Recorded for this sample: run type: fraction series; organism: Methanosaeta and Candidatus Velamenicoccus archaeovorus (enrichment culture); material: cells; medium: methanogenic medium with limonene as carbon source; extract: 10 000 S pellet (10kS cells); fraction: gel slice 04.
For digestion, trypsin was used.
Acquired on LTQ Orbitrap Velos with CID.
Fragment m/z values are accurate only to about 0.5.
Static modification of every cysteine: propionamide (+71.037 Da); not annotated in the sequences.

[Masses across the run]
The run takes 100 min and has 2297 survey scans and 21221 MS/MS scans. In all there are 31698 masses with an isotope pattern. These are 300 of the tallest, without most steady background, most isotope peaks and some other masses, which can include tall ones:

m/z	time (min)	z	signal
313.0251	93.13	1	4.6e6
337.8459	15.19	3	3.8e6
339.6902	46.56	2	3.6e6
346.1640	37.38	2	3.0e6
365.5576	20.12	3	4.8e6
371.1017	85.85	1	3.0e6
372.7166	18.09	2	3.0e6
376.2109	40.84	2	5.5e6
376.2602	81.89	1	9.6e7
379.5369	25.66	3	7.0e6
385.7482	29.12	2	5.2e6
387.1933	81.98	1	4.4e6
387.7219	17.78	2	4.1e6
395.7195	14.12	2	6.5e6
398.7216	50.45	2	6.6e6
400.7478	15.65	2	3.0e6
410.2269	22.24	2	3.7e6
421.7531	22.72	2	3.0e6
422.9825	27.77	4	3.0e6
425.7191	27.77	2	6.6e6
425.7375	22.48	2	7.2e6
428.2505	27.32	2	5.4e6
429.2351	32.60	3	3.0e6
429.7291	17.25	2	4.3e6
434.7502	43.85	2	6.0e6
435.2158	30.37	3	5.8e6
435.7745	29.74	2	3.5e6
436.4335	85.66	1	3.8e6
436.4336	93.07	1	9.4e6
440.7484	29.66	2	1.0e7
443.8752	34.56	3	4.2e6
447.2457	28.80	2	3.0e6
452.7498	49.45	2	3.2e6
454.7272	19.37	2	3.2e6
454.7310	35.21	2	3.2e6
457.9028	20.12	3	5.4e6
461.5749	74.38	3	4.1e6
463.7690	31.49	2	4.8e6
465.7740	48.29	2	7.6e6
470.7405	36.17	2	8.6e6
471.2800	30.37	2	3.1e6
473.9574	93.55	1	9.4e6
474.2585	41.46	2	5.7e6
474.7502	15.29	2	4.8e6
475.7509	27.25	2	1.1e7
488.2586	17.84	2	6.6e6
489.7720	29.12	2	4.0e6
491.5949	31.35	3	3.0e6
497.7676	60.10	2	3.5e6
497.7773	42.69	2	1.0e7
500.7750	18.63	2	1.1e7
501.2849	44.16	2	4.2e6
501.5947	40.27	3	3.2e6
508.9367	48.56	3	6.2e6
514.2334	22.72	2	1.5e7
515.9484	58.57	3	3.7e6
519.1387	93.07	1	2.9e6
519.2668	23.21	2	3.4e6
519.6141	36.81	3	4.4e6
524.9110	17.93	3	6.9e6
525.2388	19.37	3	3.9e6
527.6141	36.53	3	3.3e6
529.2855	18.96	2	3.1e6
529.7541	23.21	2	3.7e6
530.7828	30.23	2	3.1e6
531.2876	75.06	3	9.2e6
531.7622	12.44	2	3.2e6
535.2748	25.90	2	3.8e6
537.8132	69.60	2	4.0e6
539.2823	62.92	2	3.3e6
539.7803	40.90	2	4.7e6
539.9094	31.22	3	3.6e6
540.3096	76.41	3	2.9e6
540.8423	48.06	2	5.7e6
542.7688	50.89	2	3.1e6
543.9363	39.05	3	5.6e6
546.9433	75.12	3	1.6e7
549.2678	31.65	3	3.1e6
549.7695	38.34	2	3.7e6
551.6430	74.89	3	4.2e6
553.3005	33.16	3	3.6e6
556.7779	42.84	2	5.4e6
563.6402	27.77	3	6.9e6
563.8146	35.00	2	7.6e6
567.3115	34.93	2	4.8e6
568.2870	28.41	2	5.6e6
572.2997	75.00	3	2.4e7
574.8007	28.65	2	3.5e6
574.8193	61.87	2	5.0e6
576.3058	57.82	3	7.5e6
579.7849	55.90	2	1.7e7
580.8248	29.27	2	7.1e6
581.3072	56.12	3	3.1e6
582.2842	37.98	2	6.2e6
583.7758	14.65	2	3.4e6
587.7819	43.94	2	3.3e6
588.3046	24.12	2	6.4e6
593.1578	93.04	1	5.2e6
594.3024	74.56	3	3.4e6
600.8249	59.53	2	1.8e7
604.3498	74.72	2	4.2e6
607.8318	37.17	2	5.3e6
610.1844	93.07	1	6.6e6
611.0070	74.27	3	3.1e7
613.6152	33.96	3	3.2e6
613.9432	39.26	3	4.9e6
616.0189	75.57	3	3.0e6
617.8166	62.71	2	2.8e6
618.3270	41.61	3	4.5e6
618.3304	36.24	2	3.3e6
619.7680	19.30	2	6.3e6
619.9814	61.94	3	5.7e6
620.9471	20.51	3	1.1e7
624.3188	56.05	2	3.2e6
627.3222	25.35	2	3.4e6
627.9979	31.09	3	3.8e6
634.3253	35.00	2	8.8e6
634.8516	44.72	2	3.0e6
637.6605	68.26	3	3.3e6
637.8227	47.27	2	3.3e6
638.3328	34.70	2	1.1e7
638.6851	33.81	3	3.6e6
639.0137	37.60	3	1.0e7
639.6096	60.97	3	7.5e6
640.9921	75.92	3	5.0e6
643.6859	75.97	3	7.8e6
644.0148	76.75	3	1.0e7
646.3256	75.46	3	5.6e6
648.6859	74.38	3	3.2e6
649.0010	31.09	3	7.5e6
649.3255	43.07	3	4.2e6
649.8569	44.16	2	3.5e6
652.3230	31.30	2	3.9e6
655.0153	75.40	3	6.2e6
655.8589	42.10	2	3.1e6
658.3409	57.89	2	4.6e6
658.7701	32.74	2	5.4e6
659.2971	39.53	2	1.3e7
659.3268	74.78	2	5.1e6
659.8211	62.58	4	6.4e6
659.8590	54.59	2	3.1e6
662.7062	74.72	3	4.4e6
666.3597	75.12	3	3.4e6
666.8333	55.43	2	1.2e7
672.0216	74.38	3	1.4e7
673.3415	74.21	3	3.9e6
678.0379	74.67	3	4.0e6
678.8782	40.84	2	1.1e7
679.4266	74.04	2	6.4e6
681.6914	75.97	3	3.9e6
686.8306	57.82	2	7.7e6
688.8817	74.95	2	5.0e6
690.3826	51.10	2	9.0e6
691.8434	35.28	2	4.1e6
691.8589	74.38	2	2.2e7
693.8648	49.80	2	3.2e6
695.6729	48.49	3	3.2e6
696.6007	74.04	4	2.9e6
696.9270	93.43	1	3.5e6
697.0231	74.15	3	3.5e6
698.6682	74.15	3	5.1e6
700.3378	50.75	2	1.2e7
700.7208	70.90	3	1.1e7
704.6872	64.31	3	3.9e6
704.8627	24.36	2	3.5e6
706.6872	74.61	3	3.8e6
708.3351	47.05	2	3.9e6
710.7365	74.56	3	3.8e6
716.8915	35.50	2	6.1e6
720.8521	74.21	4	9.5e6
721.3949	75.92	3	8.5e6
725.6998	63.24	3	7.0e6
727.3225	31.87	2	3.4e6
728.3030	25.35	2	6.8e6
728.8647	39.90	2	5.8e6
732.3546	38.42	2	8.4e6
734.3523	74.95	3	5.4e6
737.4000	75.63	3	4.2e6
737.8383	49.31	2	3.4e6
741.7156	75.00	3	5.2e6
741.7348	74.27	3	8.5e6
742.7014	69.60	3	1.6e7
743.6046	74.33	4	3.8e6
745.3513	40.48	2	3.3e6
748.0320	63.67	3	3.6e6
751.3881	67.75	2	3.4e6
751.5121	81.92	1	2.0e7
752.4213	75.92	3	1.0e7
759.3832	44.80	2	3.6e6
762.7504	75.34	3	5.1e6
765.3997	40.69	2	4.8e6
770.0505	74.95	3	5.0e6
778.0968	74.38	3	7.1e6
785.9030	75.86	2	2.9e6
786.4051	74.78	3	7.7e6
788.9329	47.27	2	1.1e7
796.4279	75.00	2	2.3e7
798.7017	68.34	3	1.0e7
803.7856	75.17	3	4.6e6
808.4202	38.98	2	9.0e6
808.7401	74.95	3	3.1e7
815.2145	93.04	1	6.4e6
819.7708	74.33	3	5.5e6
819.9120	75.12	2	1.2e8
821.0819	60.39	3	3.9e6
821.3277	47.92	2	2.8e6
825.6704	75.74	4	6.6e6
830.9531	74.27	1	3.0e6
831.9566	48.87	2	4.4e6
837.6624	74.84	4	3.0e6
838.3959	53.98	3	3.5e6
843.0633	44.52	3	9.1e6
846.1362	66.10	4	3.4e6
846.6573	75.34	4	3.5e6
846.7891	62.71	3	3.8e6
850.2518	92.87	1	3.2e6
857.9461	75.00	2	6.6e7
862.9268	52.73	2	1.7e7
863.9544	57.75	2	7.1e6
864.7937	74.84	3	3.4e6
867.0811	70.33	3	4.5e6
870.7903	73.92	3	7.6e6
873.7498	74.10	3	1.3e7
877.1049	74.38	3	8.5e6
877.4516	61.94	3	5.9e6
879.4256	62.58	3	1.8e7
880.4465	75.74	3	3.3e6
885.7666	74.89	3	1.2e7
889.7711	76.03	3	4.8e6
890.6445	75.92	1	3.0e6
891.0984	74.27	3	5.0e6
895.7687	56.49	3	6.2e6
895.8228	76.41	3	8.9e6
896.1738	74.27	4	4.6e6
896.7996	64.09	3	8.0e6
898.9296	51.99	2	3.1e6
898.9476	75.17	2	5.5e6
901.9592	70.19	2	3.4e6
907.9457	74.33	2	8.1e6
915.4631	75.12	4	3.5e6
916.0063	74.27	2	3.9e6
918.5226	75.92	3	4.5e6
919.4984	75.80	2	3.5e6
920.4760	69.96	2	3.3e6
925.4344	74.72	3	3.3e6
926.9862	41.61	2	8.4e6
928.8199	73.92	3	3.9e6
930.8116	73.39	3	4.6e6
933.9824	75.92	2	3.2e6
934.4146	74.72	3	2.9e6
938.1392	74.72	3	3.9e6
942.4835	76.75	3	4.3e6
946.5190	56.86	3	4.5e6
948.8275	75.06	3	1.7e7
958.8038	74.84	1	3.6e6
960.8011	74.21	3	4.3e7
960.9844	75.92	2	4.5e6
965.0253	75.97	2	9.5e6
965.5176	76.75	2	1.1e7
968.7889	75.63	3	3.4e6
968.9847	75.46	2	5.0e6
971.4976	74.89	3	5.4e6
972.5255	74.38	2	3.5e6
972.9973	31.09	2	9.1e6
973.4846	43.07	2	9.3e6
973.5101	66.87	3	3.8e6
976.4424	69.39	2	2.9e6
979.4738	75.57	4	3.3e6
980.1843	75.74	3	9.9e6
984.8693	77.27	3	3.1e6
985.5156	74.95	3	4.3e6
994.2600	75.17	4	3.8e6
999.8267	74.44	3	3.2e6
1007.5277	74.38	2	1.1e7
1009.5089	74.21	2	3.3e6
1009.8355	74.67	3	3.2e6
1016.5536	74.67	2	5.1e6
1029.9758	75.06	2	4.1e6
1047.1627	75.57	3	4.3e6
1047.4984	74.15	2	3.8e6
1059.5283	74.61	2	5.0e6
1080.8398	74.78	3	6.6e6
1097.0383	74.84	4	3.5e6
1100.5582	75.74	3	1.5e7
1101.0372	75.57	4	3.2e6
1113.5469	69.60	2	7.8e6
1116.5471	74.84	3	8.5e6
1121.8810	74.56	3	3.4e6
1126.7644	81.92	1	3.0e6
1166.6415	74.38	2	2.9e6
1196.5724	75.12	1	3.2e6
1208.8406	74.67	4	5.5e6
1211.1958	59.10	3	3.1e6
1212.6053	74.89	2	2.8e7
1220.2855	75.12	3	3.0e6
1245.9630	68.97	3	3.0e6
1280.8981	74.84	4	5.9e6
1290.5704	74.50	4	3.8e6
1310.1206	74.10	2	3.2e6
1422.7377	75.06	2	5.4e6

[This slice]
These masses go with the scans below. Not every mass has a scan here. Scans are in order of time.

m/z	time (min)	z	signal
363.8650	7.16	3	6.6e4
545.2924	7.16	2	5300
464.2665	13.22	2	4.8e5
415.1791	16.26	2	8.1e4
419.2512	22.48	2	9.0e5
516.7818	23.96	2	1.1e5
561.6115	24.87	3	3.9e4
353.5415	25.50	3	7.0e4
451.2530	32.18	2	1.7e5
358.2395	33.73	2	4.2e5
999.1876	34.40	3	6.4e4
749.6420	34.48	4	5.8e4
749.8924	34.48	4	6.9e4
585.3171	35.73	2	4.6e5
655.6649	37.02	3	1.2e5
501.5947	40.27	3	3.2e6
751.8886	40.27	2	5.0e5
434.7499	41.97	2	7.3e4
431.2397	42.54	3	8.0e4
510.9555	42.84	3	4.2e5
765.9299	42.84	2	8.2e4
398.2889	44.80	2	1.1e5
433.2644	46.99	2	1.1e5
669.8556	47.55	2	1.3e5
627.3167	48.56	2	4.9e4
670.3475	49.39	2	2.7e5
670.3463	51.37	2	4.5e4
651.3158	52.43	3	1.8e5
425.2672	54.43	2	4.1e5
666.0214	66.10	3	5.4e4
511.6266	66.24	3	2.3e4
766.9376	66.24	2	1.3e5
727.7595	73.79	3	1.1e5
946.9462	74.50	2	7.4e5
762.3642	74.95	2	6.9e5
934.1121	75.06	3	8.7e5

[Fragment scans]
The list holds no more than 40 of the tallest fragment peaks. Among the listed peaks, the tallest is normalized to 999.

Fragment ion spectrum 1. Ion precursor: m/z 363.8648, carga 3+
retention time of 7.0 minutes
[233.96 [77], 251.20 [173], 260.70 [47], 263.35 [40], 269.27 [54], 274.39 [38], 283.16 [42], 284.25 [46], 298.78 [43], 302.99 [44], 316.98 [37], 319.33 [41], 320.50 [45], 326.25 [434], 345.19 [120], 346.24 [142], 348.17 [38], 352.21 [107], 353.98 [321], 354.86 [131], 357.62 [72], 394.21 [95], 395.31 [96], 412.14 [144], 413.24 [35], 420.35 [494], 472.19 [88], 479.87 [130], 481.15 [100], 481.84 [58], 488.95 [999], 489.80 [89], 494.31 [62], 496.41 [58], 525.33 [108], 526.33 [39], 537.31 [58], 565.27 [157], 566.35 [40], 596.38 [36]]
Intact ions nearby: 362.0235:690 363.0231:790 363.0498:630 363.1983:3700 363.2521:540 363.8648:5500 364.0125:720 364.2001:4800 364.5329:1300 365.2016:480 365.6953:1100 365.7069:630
First choice: IHDQALQHK
Confidence: 0.99
Ion assignments: 284.25 = y2; 412.14 = y3; 525.33 = y4; 263.35 = y4(2+); 596.38 = y5; 298.78 = y5(2+); 420.35 = y7(2+); 488.95 = y8(2+); 326.25 = y8(3+); 251.20 = b2; 494.31 = b4; 565.27 = b5; 283.16 = b5(2+); 472.19 = b8(2+); 394.21 = y3-H2O; 479.87 = y8-H2O(2+); 348.17 = b3-H2O; 413.24 = y3 M+1; 526.33 = y4 M+1; 566.35 = b5 M+1

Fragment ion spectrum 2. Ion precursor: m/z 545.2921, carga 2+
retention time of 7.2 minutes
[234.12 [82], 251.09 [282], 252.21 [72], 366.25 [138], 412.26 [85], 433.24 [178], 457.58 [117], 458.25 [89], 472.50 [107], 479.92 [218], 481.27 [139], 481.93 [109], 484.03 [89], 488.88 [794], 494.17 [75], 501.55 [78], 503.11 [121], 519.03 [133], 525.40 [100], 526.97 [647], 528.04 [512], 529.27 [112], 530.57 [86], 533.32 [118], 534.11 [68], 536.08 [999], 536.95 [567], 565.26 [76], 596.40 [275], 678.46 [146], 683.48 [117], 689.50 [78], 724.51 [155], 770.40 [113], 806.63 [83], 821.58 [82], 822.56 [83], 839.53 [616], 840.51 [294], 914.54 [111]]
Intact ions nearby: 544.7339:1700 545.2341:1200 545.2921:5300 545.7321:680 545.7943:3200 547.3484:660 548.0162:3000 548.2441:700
Same neutral mass as scan 1, at another charge and at about the same time. Shared peaks include scan 1's b2, b4, b5, b8(2+), y3, y4, y5 and y8(2+).
First choice: IHDQALQHK
Confidence: 0.99
Ion assignments: 412.26 = y3; 525.40 = y4; 596.40 = y5; 724.51 = y6; 839.53 = y7; 488.88 = y8(2+); 251.09 = b2; 366.25 = b3; 494.17 = b4; 565.26 = b5; 678.46 = b6; 806.63 = b7; 472.50 = b8(2+); 536.08 = precursor-H2O(2+); 840.51 = y7 M+1

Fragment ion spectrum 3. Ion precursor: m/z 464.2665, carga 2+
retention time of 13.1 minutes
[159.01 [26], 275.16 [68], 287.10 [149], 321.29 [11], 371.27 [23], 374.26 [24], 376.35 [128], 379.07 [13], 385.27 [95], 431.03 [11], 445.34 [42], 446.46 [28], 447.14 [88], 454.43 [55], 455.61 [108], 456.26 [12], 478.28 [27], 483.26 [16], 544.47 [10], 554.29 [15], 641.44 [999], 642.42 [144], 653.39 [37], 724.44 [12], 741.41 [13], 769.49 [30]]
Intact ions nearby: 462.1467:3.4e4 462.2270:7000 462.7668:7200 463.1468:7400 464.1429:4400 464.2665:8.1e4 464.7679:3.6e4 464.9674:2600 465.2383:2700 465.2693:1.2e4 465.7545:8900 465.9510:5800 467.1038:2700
First choice: TGQPVAVAGK
Confidence: 0.99
Ion assignments: 275.16 = y3; 374.26 = y4; 445.34 = y5; 641.44 = y7; 769.49 = y8; 385.27 = y8(2+); 159.01 = b2; 287.10 = b3; 483.26 = b5; 554.29 = b6; 653.39 = b7; 724.44 = b8; 455.61 = precursor-H2O(2+); 642.42 = y7 M+1

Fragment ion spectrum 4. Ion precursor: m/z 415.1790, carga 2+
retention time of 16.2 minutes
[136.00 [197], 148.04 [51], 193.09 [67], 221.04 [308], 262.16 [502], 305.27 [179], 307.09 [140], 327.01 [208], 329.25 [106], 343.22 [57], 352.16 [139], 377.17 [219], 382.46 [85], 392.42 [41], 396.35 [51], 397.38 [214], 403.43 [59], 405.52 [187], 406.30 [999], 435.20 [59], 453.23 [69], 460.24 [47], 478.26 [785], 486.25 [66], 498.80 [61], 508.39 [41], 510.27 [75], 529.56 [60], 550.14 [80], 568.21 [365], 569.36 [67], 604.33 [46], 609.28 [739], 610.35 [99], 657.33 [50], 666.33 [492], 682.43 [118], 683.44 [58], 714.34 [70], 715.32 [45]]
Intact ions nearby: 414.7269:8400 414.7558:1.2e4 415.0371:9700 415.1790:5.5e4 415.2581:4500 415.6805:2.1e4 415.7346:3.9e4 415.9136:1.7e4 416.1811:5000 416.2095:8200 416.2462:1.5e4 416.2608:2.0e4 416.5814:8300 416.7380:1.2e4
First choice: YGMTDSR
Confidence: 0.99
Ion assignments: 262.16 = y2; 377.17 = y3; 478.26 = y4; 609.28 = y5; 305.27 = y5(2+); 666.33 = y6; 221.04 = b2; 352.16 = b3; 453.23 = b4; 568.21 = b5; 460.24 = y4-H2O; 435.20 = b4-H2O; 550.14 = b5-H2O; 193.09 = a2; 406.30 = precursor-H2O(2+); 569.36 = b5 M+1; 610.35 = y5 M+1

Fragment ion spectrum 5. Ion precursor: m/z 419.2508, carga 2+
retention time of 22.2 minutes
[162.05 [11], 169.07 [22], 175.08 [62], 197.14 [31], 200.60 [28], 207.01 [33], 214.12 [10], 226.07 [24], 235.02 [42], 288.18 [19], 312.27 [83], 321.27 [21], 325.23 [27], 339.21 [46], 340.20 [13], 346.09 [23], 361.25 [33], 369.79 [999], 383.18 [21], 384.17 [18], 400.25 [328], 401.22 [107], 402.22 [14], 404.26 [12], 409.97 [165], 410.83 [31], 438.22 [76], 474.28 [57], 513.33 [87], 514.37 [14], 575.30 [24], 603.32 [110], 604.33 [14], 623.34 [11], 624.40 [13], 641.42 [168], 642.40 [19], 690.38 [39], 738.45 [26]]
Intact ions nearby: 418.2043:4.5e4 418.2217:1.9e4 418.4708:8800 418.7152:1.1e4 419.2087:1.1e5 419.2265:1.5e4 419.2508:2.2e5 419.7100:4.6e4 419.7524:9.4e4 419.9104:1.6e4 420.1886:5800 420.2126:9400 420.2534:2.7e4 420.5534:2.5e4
First choice: VPQIPQR
Confidence: 0.99
Ion assignments: 175.08 = y1; 400.25 = y3; 513.33 = y4; 641.42 = y5; 321.27 = y5(2+); 738.45 = y6; 369.79 = y6(2+); 197.14 = b2; 325.23 = b3; 438.22 = b4; 383.18 = y3-NH3; 169.07 = a2; 409.97 = precursor-H2O(2+); 401.22 = y3 M+1; 514.37 = y4 M+1; 642.40 = y5 M+1

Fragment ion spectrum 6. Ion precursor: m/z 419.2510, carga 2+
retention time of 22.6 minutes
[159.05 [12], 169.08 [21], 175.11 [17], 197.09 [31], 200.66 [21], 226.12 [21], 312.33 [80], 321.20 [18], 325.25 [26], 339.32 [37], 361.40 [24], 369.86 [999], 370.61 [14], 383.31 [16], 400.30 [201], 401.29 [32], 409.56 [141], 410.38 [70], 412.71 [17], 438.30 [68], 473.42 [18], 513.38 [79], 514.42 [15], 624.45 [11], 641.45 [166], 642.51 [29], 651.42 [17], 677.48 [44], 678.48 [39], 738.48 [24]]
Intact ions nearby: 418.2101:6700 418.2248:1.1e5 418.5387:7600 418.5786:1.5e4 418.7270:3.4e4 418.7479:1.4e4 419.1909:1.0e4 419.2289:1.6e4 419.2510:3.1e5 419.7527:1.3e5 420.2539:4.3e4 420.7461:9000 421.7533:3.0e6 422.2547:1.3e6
The same precursor as scan 5 and at about the same time. Recurring here: that scan's b2, b3, b4, y3, y4, y5, y6 and y6(2+).
First choice: VPQIPQR
Confidence: 0.99
Ion assignments: 400.30 = y3; 513.38 = y4; 641.45 = y5; 738.48 = y6; 369.86 = y6(2+); 197.09 = b2; 325.25 = b3; 438.30 = b4; 169.08 = a2; 401.29 = y3 M+1; 514.42 = y4 M+1; 642.51 = y5 M+1

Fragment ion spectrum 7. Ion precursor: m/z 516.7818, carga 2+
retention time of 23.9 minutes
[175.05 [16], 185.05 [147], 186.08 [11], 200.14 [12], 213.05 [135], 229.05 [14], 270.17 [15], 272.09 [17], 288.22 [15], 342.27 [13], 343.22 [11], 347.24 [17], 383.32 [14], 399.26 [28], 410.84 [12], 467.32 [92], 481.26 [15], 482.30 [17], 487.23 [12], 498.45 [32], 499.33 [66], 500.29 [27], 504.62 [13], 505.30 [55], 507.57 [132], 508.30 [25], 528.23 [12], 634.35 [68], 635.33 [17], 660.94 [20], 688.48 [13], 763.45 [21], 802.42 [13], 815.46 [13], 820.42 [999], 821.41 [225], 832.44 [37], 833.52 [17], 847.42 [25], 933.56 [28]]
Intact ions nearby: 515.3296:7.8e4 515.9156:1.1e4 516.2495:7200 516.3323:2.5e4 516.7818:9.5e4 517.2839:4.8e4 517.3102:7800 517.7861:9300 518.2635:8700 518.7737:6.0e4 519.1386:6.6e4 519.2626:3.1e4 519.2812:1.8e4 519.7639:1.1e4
First choice: VIGEEGTSLK
Confidence: 0.99
Ion assignments: 347.24 = y3; 505.30 = y5; 634.35 = y6; 763.45 = y7; 820.42 = y8; 933.56 = y9; 467.32 = y9(2+); 213.05 = b2; 399.26 = b4; 185.05 = a2; 507.57 = precursor-H2O(2+); 635.33 = y6 M+1; 821.41 = y8 M+1

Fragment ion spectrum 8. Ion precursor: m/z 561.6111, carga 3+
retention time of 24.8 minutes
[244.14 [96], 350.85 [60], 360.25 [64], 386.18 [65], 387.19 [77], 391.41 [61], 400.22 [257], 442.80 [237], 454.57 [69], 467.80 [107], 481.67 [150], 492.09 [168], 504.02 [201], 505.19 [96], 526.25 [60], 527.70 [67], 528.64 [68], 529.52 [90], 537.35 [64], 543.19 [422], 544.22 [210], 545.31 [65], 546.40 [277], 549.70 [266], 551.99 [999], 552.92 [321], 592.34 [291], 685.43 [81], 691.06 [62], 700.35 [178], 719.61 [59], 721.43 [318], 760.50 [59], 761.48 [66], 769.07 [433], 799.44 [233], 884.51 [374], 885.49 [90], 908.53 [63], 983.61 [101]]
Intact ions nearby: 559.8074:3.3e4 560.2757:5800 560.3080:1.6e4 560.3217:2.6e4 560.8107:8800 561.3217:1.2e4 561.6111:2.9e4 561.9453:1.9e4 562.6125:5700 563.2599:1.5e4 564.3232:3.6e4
First choice: GDKAEAQVYESTTGVK
Confidence: 0.99
Ion assignments: 592.34 = y6; 721.43 = y7; 884.51 = y8; 442.80 = y8(2+); 983.61 = y9; 700.35 = b7; 350.85 = b7(2+); 799.44 = b8; 400.22 = b8(2+); 481.67 = b9(2+); 546.40 = b10(2+); 691.06 = b13(2+); 719.61 = b14(2+); 769.07 = b15(2+); 387.19 = y4-NH3; 391.41 = b8-H2O(2+); 885.49 = y8 M+1

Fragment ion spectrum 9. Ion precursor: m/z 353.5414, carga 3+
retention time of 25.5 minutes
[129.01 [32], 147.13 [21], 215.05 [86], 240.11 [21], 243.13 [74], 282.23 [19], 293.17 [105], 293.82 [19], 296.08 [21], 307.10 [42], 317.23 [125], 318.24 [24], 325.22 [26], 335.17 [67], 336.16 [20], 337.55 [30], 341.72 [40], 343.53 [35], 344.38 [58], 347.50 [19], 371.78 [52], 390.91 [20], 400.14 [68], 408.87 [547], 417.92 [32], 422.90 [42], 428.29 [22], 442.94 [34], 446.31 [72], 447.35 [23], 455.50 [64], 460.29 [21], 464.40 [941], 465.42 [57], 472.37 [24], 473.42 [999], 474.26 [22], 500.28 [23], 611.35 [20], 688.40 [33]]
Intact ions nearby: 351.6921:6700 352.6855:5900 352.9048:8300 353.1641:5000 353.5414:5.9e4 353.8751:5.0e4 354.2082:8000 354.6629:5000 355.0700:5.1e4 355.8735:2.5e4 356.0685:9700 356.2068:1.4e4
First choice: IEKELEGLK
Confidence: 0.99
Ion assignments: 147.13 = y1; 317.23 = y3; 446.31 = y4; 688.40 = y6; 408.87 = y7(2+); 473.42 = y8(2+); 243.13 = b2; 500.28 = b4; 371.78 = b6(2+); 464.40 = y8-H2O(2+); 447.35 = y4 M+1

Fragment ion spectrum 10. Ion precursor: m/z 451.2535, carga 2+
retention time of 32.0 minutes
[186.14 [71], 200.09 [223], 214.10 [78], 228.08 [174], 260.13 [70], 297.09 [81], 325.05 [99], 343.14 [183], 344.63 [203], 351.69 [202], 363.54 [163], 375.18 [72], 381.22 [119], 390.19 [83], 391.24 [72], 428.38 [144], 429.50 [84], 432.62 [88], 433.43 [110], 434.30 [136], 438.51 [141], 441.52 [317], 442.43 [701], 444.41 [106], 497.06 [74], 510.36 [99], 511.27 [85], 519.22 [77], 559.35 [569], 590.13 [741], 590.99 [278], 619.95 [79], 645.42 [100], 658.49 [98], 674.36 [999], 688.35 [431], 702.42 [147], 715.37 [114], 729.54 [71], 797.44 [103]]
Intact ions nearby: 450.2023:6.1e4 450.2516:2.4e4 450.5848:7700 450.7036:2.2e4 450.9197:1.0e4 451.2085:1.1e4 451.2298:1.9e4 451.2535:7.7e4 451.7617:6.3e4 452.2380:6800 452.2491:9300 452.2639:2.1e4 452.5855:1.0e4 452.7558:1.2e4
First choice: GDAVIADLK
Confidence: 0.90
Ion assignments: 260.13 = y2; 375.18 = y3; 559.35 = y5; 658.49 = y6; 729.54 = y7; 343.14 = b4; 325.05 = b4-H2O; 442.43 = precursor-H2O(2+)

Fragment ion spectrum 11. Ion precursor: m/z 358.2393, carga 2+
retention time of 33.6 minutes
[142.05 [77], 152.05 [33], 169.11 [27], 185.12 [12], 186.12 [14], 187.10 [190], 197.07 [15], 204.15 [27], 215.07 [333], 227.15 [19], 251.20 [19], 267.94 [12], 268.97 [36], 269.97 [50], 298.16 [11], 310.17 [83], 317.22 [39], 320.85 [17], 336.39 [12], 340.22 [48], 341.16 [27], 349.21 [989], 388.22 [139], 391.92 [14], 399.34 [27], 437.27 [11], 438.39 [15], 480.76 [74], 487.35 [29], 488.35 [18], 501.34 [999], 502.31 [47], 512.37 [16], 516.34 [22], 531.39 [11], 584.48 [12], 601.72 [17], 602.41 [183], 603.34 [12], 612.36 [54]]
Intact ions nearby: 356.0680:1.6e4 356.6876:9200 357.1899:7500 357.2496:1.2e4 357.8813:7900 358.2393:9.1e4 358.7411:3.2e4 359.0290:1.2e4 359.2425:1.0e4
First choice: LTLAIGK
Confidence: 0.99
Ion assignments: 204.15 = y2; 317.22 = y3; 388.22 = y4; 501.34 = y5; 602.41 = y6; 215.07 = b2; 399.34 = b4; 310.17 = b3-H2O; 187.10 = a2 or y2-NH3; 349.21 = precursor-H2O(2+); 502.31 = y5 M+1; 603.34 = y6 M+1

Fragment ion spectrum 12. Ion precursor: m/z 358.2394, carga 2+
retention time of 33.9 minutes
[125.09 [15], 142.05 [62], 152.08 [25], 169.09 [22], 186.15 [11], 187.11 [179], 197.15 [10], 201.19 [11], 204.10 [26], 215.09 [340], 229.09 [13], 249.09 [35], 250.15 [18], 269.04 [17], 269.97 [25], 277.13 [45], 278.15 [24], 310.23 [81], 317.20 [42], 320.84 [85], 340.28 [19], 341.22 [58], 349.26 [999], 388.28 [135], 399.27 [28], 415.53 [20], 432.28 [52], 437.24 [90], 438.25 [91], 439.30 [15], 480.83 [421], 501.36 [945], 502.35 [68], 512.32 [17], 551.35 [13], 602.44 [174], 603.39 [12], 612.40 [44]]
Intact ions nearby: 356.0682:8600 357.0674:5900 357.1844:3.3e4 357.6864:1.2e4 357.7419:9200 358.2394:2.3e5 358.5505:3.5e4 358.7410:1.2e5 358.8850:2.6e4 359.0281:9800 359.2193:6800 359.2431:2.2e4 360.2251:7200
The same precursor as scan 11 and at about the same time. The peaks in common include that scan's b2, b4, y2, y3, y4, y5 and y6.
First choice: LTLAIGK
Confidence: 0.99
Ion assignments: 204.10 = y2; 317.20 = y3; 388.28 = y4; 501.36 = y5; 602.44 = y6; 215.09 = b2; 399.27 = b4; 512.32 = b5; 310.23 = b3-H2O; 187.11 = a2 or y2-NH3; 349.26 = precursor-H2O(2+); 502.35 = y5 M+1; 603.39 = y6 M+1

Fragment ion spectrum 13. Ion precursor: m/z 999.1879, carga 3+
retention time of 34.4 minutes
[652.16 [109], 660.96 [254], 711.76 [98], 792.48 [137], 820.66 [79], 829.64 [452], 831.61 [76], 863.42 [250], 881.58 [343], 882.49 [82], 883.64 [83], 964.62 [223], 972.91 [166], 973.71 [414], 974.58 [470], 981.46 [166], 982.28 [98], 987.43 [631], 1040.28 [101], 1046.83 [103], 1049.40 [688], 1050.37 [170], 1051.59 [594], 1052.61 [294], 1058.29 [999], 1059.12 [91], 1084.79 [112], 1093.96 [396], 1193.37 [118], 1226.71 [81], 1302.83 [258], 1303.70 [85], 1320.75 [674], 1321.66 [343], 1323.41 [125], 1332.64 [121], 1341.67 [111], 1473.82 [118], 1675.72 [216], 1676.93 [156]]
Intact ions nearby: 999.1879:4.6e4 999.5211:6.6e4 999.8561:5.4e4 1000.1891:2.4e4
First choice: AATAPAQAQAPAPAQQTTPATPAPAVAAETPK
Confidence: 0.90
Ion assignments: 883.64 = y9; 1051.59 = y11; 1320.75 = y14; 660.96 = y14(2+); 711.76 = y15(2+); 1058.29 = y22(2+); 1093.96 = y23(2+); 1193.37 = y25(2+); 1341.67 = y28(2+); 881.58 = b10; 1049.40 = b12; 1473.82 = b16; 1675.72 = b18; 972.91 = b21(2+); 1302.83 = y14-H2O; 1084.79 = y23-H2O(2+); 792.48 = b9-H2O; 863.42 = b10-H2O; 829.64 = b18-H2O(2+); 882.49 = b10 M+1; 1050.37 = b12 M+1; 1052.61 = y11 M+1; 1303.70 = y14-H2O M+1; 1321.66 = y14 M+1

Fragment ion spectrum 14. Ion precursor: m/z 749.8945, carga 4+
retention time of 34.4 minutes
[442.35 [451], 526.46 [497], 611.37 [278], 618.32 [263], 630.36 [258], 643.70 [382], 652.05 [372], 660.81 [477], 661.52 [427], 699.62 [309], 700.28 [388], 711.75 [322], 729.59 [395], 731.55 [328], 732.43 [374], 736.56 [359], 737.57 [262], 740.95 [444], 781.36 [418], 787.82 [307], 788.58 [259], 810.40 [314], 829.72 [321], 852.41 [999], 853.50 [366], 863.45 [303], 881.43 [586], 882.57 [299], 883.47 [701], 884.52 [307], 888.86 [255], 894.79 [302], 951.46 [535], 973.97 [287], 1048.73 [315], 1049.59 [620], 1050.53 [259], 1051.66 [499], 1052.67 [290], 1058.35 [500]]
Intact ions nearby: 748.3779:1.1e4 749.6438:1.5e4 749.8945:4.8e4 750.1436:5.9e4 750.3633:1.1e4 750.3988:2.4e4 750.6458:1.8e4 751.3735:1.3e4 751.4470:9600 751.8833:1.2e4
First choice: AATAPAQAQAPAPAQQTTPATPAPAVAAETPK as its M+1 isotope
Confidence: 0.90
Ion assignments: 883.47 = y9; 1051.66 = y11; 973.97 = y20(2+); 1058.35 = y22(2+); 611.37 = b7; 810.40 = b9; 881.43 = b10; 1049.59 = b12; 787.82 = b17(2+); 863.45 = b10-H2O; 882.57 = b10 M+1; 884.52 = y9 M+1; 1050.53 = b12 M+1; 1052.67 = y11 M+1

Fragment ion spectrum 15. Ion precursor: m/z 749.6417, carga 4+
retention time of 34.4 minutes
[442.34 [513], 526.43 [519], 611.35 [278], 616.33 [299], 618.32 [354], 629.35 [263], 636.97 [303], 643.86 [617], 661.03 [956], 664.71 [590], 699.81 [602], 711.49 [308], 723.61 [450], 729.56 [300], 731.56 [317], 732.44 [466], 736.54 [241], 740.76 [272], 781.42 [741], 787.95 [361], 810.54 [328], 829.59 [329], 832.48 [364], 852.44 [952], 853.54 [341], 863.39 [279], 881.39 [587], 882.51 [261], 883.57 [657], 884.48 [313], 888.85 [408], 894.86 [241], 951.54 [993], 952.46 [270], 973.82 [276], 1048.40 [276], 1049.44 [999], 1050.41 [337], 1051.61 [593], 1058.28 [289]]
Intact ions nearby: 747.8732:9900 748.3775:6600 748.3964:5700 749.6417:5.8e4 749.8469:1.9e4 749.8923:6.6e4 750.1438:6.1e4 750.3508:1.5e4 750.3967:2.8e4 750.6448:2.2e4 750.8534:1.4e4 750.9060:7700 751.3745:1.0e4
Same neutral mass as scan 13, at another charge and at about the same time. The peaks in common include that scan's b10, b12, y9, y11 and y22(2+).
First choice: AATAPAQAQAPAPAQQTTPATPAPAVAAETPK
Confidence: 0.90
Ion assignments: 616.33 = y6; 883.57 = y9; 1051.61 = y11; 973.82 = y20(2+); 1058.28 = y22(2+); 611.35 = b7; 810.54 = b9; 881.39 = b10; 1049.44 = b12; 787.95 = b17(2+); 863.39 = b10-H2O; 882.51 = b10 M+1; 884.48 = y9 M+1; 1050.41 = b12 M+1

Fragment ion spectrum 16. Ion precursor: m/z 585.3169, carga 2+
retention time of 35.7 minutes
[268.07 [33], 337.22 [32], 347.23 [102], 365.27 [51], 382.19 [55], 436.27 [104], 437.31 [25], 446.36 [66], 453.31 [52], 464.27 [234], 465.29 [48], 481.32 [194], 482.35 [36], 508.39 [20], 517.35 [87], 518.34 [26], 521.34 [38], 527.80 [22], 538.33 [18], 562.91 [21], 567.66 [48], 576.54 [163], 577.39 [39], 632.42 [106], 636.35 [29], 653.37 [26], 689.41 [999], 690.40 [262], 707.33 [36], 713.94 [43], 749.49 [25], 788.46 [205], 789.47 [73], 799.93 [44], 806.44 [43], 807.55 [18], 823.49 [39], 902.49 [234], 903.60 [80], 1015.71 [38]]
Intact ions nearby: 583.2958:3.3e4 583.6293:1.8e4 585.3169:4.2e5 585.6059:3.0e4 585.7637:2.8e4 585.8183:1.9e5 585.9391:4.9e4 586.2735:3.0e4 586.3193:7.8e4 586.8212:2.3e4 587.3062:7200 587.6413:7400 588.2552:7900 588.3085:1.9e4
First choice: GPLNVGDAVTAR
Confidence: 0.99
Ion assignments: 347.23 = y3; 446.36 = y4; 517.35 = y5; 632.42 = y6; 689.41 = y7; 788.46 = y8; 902.49 = y9; 1015.71 = y10; 268.07 = b3; 382.19 = b4; 481.32 = b5; 538.33 = b6; 653.37 = b7; 823.49 = b9; 365.27 = b4-NH3; 464.27 = b5-NH3; 521.34 = b6-NH3; 636.35 = b7-NH3; 707.33 = b8-NH3; 806.44 = b9-NH3; 453.31 = a5; 576.54 = precursor-H2O(2+); 465.29 = b5-NH3 M+1; 482.35 = b5 M+1; 518.34 = y5 M+1; 690.40 = y7 M+1; 789.47 = y8 M+1; 807.55 = b9-NH3 M+1; 903.60 = y9 M+1

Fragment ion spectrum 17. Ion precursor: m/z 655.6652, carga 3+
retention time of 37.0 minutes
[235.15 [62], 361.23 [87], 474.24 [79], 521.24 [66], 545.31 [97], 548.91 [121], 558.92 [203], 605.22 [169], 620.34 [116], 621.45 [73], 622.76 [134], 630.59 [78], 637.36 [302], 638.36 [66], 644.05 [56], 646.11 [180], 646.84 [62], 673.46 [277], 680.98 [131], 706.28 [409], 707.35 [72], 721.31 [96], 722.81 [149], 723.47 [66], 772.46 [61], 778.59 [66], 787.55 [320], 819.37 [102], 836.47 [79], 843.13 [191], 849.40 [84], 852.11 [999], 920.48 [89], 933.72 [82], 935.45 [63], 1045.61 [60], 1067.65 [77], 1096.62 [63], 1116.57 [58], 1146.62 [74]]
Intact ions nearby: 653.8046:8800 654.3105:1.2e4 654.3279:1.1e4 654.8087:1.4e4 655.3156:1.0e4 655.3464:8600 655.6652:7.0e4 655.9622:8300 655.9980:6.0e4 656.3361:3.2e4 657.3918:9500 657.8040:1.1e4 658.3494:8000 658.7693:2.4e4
First choice: VYEEVTKPVTITDDEAR
Confidence: 0.99
Ion assignments: 605.22 = y5; 706.28 = y6; 819.37 = y7; 920.48 = y8; 1116.57 = y10; 558.92 = y10(2+); 673.46 = y12(2+); 722.81 = y13(2+); 787.55 = y14(2+); 852.11 = y15(2+); 933.72 = y16(2+); 521.24 = b4; 620.34 = b5; 721.31 = b6; 361.23 = b6(2+); 849.40 = b7; 474.24 = b8(2+); 1045.61 = b9; 1146.62 = b10; 630.59 = b11(2+); 680.98 = b12(2+); 778.59 = y14-H2O(2+); 843.13 = y15-H2O(2+); 235.15 = a2; 622.76 = y11(2+) or y16(3+); 707.35 = y6 M+1

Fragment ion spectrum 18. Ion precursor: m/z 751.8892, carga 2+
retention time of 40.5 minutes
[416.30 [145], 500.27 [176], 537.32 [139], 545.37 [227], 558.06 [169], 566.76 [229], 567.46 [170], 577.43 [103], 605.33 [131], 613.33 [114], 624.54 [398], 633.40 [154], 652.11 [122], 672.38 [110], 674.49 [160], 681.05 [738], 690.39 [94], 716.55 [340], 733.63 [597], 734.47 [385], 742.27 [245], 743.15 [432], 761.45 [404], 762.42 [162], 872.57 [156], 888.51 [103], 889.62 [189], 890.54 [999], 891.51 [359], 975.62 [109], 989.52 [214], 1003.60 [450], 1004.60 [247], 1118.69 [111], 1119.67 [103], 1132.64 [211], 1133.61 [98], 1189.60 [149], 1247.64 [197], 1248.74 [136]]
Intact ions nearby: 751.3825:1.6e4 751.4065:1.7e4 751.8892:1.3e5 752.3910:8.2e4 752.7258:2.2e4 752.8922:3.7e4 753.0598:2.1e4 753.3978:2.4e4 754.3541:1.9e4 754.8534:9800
First choice: AALDEIESEEIRK
Confidence: 0.99
Ion assignments: 416.30 = y3; 545.37 = y4; 674.49 = y5; 761.45 = y6; 890.54 = y7; 1003.60 = y8; 1132.64 = y9; 566.76 = y9(2+); 1247.64 = y10; 624.54 = y10(2+); 681.05 = y11(2+); 716.55 = y12(2+); 500.27 = b5; 613.33 = b6; 743.15 = precursor-H2O(2+); 762.42 = y6 M+1; 891.51 = y7 M+1; 1004.60 = y8 M+1; 1133.61 = y9 M+1; 1248.74 = y10 M+1

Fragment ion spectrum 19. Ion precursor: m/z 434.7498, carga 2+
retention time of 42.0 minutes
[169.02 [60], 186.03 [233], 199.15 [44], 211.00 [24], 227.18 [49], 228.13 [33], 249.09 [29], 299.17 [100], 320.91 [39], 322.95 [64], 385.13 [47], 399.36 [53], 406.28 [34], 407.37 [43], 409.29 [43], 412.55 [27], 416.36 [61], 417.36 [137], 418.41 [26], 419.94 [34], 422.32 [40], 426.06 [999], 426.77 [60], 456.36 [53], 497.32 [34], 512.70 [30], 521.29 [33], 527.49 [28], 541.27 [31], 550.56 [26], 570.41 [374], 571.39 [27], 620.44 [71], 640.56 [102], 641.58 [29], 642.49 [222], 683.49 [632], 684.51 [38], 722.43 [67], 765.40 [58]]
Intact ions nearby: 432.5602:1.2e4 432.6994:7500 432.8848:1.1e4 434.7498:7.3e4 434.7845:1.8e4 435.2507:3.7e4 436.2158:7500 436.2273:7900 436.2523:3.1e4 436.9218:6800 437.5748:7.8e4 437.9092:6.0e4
First choice: GQIYFLK
Confidence: 0.99
Ion assignments: 407.37 = y3; 570.41 = y4; 683.49 = y5; 406.28 = y6(2+); 186.03 = b2; 299.17 = b3; 722.43 = b6; 169.02 = b2-NH3; 426.06 = precursor-H2O(2+); 571.39 = y4 M+1; 684.51 = y5 M+1

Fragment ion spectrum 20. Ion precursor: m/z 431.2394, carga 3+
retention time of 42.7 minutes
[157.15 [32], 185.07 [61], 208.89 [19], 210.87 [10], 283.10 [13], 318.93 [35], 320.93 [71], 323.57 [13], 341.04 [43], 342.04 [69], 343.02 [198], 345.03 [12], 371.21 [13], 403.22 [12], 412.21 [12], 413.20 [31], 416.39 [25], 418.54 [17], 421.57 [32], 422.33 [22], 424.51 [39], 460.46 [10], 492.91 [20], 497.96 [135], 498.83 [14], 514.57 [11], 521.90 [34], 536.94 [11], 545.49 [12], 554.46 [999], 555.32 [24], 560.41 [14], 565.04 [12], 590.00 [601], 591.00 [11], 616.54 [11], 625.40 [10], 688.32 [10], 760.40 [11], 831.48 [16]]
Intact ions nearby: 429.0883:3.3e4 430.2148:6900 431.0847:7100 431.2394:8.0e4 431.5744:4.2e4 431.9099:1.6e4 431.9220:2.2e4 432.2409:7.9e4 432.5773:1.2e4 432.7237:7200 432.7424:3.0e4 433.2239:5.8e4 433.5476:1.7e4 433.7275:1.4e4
First choice: IALYAAELYHK
Confidence: 0.99
Ion assignments: 416.39 = y7(2+); 497.96 = y8(2+); 554.46 = y9(2+); 590.00 = y10(2+); 185.07 = b2; 157.15 = a2

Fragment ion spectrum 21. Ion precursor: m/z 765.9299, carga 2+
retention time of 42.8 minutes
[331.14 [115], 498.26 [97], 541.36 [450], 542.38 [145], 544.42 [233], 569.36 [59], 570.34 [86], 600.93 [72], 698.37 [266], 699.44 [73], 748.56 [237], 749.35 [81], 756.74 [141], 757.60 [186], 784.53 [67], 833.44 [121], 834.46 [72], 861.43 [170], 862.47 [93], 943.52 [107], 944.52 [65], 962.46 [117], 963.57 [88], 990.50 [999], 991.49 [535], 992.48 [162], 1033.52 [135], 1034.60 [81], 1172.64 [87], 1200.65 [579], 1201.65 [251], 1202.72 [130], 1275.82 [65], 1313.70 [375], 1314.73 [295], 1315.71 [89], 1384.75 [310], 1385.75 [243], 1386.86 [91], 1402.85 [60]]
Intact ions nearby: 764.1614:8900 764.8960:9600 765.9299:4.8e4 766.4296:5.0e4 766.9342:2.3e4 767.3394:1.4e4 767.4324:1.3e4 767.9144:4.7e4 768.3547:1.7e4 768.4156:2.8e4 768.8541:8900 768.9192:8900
First choice: VRLEAEYEPILAK
Confidence: 0.99
Ion assignments: 331.14 = y3; 541.36 = y5; 833.44 = y7; 962.46 = y8; 1033.52 = y9; 1275.82 = y11; 498.26 = b4; 569.36 = b5; 698.37 = b6; 861.43 = b7; 990.50 = b8; 544.42 = b9(2+); 1200.65 = b10; 600.93 = b10(2+); 1313.70 = b11; 1384.75 = b12; 1172.64 = a10; 756.74 = precursor-H2O(2+); 542.38 = y5 M+1; 699.44 = b6 M+1; 834.46 = y7 M+1; 862.47 = b7 M+1; 963.57 = y8 M+1; 991.49 = b8 M+1; 1034.60 = y9 M+1; 1201.65 = b10 M+1; 1314.73 = b11 M+1; 1385.75 = b12 M+1

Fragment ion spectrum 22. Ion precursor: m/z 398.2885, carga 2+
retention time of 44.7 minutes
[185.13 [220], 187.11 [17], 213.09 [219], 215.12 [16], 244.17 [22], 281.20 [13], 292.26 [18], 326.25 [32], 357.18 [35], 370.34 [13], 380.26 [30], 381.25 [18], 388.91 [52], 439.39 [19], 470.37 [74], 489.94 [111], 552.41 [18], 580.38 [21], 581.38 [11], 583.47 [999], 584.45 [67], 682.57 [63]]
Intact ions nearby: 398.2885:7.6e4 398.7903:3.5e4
First choice: IVILLPK
Confidence: 0.99
Ion assignments: 244.17 = y2; 357.18 = y3; 470.37 = y4; 583.47 = y5; 682.57 = y6; 213.09 = b2; 326.25 = b3; 552.41 = b5; 185.13 = a2; 584.45 = y5 M+1

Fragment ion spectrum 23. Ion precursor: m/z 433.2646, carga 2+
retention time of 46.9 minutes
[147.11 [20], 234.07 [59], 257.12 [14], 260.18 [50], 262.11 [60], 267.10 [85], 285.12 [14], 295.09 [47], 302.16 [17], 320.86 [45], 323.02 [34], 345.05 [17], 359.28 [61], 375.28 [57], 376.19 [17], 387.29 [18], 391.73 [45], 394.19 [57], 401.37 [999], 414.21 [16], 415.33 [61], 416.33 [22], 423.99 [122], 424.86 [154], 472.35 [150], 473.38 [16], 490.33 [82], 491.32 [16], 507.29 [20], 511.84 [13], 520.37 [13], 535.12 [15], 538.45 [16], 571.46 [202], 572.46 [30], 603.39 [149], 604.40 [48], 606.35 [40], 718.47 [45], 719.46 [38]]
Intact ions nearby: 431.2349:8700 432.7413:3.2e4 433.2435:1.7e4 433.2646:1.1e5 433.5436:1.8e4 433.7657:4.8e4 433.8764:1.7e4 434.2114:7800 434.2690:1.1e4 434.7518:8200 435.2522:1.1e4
First choice: M[Oxidation]FVLVLK
Confidence: 0.99
Ion assignments: 147.11 = y1; 260.18 = y2; 359.28 = y3; 472.35 = y4; 571.46 = y5; 718.47 = y6; 295.09 = b2; 394.19 = b3; 507.29 = b4; 606.35 = b5; 719.46 = b6; 267.10 = a2; 423.99 = precursor-H2O(2+); 473.38 = y4 M+1; 572.46 = y5 M+1

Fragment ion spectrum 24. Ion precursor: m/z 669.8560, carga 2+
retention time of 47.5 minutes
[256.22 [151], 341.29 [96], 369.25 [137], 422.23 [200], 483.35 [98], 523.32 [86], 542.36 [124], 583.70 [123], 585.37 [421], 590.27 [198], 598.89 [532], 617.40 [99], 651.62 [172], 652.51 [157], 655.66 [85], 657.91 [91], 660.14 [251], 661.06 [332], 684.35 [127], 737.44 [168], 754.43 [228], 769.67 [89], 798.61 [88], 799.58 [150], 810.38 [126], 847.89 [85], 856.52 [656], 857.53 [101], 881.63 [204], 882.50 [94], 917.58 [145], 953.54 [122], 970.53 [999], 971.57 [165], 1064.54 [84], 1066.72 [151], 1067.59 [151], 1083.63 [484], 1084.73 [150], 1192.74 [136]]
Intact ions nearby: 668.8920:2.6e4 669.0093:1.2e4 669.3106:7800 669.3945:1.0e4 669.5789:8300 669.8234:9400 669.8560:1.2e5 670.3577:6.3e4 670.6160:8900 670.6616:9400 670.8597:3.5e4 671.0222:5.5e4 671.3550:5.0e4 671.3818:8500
First choice: AAILNGDVYFQK
Confidence: 0.99
Ion assignments: 422.23 = y3; 585.37 = y4; 684.35 = y5; 799.58 = y6; 856.52 = y7; 970.53 = y8; 1083.63 = y9; 542.36 = y9(2+); 598.89 = y10(2+); 256.22 = b3; 369.25 = b4; 483.35 = b5; 754.43 = b8; 917.58 = b9; 1064.54 = b10; 1192.74 = b11; 953.54 = y8-NH3; 523.32 = b6-NH3; 737.44 = b8-NH3; 341.29 = a4; 661.06 = precursor-H2O(2+); 857.53 = y7 M+1; 971.57 = y8 M+1; 1084.73 = y9 M+1

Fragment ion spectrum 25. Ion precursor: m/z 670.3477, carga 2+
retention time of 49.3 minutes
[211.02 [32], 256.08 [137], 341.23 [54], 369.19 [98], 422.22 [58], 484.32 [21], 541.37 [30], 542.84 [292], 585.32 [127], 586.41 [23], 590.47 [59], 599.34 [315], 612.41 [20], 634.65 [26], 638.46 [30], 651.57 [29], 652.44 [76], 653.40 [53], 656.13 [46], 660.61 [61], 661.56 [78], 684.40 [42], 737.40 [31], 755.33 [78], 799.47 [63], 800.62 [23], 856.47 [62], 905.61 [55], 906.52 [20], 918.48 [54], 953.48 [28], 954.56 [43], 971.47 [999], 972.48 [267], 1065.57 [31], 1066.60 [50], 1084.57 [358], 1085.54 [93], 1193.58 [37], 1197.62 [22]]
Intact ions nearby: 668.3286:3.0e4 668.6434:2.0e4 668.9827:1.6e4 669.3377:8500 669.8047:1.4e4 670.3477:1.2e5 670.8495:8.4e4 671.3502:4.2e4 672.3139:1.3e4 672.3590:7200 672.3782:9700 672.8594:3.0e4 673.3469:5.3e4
Against scan 24, this peptide measures about 0.98 Da heavier. Shared peaks include that scan's b4, y3, y4, y5, y6, y7, y9(2+) and y10(2+).
First choice: AAILN[Deamidated]GDVYFQK
Confidence: 0.99
Ion assignments: 422.22 = y3; 585.32 = y4; 684.40 = y5; 799.47 = y6; 856.47 = y7; 971.47 = y8; 1084.57 = y9; 542.84 = y9(2+); 1197.62 = y10; 599.34 = y10(2+); 256.08 = b3; 369.19 = b4; 484.32 = b5; 541.37 = b6; 755.33 = b8; 918.48 = b9; 1065.57 = b10; 1193.58 = b11; 953.48 = y8-H2O; 1066.60 = y9-H2O; 638.46 = b7-H2O; 737.40 = b8-H2O; 341.23 = a4; 661.56 = precursor-H2O(2+); 586.41 = y4 M+1; 800.62 = y6 M+1; 972.48 = y8 M+1; 1085.54 = y9 M+1

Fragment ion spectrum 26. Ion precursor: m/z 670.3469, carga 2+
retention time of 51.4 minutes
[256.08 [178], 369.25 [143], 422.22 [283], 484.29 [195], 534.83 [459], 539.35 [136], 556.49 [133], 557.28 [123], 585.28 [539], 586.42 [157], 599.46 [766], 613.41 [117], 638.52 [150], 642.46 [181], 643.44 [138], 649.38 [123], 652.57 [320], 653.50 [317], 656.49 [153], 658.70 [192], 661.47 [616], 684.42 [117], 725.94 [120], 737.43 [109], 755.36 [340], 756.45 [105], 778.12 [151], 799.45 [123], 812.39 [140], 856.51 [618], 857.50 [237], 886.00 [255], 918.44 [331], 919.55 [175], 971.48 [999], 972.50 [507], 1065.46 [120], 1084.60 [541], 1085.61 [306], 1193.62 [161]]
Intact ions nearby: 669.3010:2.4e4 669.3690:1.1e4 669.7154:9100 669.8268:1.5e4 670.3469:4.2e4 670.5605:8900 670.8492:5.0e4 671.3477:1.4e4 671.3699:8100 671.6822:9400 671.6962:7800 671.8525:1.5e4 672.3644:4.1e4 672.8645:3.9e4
The same precursor as scan 25, but 2 min later. The peaks in common include that scan's y3, y4, y5, y6, y7, y8, y9 and y10(2+).
First choice: AAILN[Deamidated]GDVYFQK
Confidence: 0.99
Ion assignments: 422.22 = y3; 585.28 = y4; 684.42 = y5; 799.45 = y6; 856.51 = y7; 971.48 = y8; 1084.60 = y9; 599.46 = y10(2+); 256.08 = b3; 369.25 = b4; 484.29 = b5; 656.49 = b7; 755.36 = b8; 918.44 = b9; 1065.46 = b10; 1193.62 = b11; 737.43 = b8-H2O; 661.47 = precursor-H2O(2+); 586.42 = y4 M+1; 756.45 = b8 M+1; 857.50 = y7 M+1; 919.55 = b9 M+1; 972.50 = y8 M+1; 1085.61 = y9 M+1

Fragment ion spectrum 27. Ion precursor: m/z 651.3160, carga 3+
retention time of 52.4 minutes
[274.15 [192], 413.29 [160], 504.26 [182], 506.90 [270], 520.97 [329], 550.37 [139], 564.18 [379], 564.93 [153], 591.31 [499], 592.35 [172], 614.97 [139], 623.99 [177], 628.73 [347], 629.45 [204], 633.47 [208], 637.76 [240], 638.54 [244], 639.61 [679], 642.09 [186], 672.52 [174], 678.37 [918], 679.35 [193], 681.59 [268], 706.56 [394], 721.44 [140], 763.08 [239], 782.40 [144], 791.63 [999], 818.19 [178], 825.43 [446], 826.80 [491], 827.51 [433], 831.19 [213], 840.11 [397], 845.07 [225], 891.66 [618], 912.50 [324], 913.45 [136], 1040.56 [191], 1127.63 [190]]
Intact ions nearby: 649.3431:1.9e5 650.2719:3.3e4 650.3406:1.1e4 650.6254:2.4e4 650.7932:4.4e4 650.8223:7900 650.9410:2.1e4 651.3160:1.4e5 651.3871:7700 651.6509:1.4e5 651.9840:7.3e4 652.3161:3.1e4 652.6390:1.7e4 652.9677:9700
First choice: GLEAGIDRDLSFSSDDVR
Confidence: 0.99
Ion assignments: 274.15 = y2; 504.26 = y4; 591.31 = y5; 678.37 = y6; 825.43 = y7; 413.29 = y7(2+); 912.50 = y8; 706.56 = y12(2+); 763.08 = y13(2+); 791.63 = y14(2+); 826.80 = y15(2+); 891.66 = y16(2+); 1040.56 = b10; 520.97 = b10(2+); 1127.63 = b11; 564.18 = b11(2+); 637.76 = b12(2+); 681.59 = b13(2+); 840.11 = b16(2+); 672.52 = b13-H2O(2+); 782.40 = b15(2+) or y14-H2O(2+); 592.35 = y5 M+1; 679.35 = y6 M+1; 913.45 = y8 M+1

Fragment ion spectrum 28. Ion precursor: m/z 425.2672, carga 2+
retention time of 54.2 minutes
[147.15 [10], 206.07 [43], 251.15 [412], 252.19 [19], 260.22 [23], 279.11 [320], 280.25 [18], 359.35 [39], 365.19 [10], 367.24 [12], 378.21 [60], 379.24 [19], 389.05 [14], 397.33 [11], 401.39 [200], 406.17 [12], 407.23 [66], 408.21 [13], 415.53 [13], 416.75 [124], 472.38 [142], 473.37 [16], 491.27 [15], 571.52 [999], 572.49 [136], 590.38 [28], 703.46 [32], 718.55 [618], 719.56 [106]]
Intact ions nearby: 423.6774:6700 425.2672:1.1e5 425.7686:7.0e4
Relative to scan 23, this peptide measures about 15.99 Da lighter. Recurring here: that scan's y1, y2, y3, y4, y5 and y6. Shifted by that mass: that scan's b2 to 279.11, b3 to 378.21, b4 to 491.27, b5 to 590.38, b6 to 703.46.
First choice: MFVLVLK
Confidence: 0.99
Ion assignments: 147.15 = y1; 260.22 = y2; 359.35 = y3; 472.38 = y4; 571.52 = y5; 718.55 = y6; 279.11 = b2; 378.21 = b3; 491.27 = b4; 590.38 = b5; 703.46 = b6; 251.15 = a2; 379.24 = b3 M+1; 572.49 = y5 M+1; 719.56 = y6 M+1

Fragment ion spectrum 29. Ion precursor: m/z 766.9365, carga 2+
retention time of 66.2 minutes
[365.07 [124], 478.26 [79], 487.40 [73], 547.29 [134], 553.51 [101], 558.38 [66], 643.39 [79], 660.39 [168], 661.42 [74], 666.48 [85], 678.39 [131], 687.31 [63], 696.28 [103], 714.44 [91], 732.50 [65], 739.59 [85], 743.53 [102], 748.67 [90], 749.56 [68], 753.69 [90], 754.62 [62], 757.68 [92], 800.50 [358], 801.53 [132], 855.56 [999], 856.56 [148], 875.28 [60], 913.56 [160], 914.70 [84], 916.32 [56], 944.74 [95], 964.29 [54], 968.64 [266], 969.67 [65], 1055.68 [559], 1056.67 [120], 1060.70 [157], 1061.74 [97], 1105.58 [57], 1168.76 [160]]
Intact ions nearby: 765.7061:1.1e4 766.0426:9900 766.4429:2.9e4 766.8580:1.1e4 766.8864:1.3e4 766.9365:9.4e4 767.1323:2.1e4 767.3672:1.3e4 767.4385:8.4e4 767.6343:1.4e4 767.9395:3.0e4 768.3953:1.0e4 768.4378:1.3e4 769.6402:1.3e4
First choice: SNYLSLPVQLALSK
Confidence: 0.90
Ion assignments: 855.56 = y8; 968.64 = y9; 1055.68 = y10; 1168.76 = y11; 666.48 = y12(2+); 365.07 = b3; 478.26 = b4; 678.39 = b6; 714.44 = y13-H2O(2+); 547.29 = b5-H2O; 660.39 = b6-H2O; 856.56 = y8 M+1; 969.67 = y9 M+1; 1056.67 = y10 M+1

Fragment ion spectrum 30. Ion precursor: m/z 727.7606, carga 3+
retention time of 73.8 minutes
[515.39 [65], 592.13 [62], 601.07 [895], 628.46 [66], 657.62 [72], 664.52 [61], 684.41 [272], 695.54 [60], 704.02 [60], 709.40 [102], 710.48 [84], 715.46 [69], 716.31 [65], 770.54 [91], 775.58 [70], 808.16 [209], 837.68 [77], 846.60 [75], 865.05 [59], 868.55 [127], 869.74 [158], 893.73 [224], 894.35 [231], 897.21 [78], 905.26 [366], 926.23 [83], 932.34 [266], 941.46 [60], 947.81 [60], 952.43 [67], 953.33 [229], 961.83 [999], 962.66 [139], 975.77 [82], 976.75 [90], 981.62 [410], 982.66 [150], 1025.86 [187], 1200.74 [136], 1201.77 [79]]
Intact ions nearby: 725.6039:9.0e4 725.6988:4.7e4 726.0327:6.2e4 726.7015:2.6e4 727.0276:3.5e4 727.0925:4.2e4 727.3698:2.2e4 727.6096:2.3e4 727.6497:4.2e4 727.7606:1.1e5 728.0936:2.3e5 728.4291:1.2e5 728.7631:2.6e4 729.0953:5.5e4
First choice: LKQVGNVEIPQEAFLAALKI
Confidence: 0.99
Ion assignments: 515.39 = y5; 628.46 = y6; 775.58 = y7; 846.60 = y8; 975.77 = y9; 1200.74 = y11; 601.07 = y11(2+); 657.62 = y12(2+); 868.55 = b8; 981.62 = b9; 704.02 = b13(2+); 869.74 = b16(2+); 905.26 = b17(2+); 961.83 = b18(2+); 684.41 = b19(3+) or y19-H2O(3+); 1025.86 = b19(2+) or y19-H2O(2+); 982.66 = b9 M+1; 1201.77 = y11 M+1

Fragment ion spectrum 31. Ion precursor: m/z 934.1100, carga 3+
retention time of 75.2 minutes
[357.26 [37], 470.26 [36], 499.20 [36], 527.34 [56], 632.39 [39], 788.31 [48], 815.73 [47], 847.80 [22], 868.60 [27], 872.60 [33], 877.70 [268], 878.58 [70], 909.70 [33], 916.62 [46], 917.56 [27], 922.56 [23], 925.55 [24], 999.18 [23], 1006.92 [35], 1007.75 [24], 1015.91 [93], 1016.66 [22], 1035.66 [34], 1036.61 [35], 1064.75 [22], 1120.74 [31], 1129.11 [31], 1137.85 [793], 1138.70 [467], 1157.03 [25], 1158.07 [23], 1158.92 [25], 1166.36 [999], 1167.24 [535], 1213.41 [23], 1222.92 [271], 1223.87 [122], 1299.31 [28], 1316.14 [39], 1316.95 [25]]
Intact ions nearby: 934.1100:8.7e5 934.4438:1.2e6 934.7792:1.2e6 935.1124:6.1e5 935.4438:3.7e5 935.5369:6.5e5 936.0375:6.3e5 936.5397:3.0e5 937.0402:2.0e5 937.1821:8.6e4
First choice: GLWIGPFPDGFMHEEWLGVAGQGDGK
Confidence: 0.90
Ion assignments: 632.39 = y7; 788.31 = y9; 1015.91 = y19(2+); 1137.85 = y21(2+); 1166.36 = y22(2+); 1222.92 = y23(2+); 877.70 = y24(3+); 357.26 = b3; 470.26 = b4; 527.34 = b5; 868.60 = b8; 1035.66 = b18(2+); 1120.74 = b20(2+); 1299.31 = b24(2+); 1157.03 = y22-H2O(2+)

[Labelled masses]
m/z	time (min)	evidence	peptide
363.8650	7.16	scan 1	IHDQALQHK
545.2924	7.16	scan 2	IHDQALQHK
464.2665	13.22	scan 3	TGQPVAVAGK
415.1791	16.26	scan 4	YGMTDSR
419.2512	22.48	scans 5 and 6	VPQIPQR
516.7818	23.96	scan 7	VIGEEGTSLK
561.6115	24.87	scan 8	GDKAEAQVYESTTGVK
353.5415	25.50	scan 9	IEKELEGLK
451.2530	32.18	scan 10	GDAVIADLK
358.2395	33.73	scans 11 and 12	LTLAIGK
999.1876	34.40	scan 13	AATAPAQAQAPAPAQQTTPATPAPAVAAETPK
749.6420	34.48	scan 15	AATAPAQAQAPAPAQQTTPATPAPAVAAETPK
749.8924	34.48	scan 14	AATAPAQAQAPAPAQQTTPATPAPAVAAETPK as its M+1 isotope
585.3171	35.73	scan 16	GPLNVGDAVTAR
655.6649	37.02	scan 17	VYEEVTKPVTITDDEAR
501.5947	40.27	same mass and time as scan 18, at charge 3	AALDEIESEEIRK
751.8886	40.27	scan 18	AALDEIESEEIRK
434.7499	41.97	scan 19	GQIYFLK
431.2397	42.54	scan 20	IALYAAELYHK
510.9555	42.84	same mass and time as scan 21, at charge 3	VRLEAEYEPILAK
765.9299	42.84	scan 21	VRLEAEYEPILAK
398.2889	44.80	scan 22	IVILLPK
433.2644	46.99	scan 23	M[Oxidation]FVLVLK
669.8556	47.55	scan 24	AAILNGDVYFQK
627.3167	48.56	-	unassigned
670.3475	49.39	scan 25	AAILN[Deamidated]GDVYFQK
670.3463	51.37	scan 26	AAILN[Deamidated]GDVYFQK
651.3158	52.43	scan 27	GLEAGIDRDLSFSSDDVR
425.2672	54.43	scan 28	MFVLVLK
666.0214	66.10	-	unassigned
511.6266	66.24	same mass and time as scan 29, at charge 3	SNYLSLPVQLALSK
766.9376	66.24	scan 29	SNYLSLPVQLALSK
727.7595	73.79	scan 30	LKQVGNVEIPQEAFLAALKI
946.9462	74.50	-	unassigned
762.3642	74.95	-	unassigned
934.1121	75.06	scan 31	GLWIGPFPDGFMHEEWLGVAGQGDGK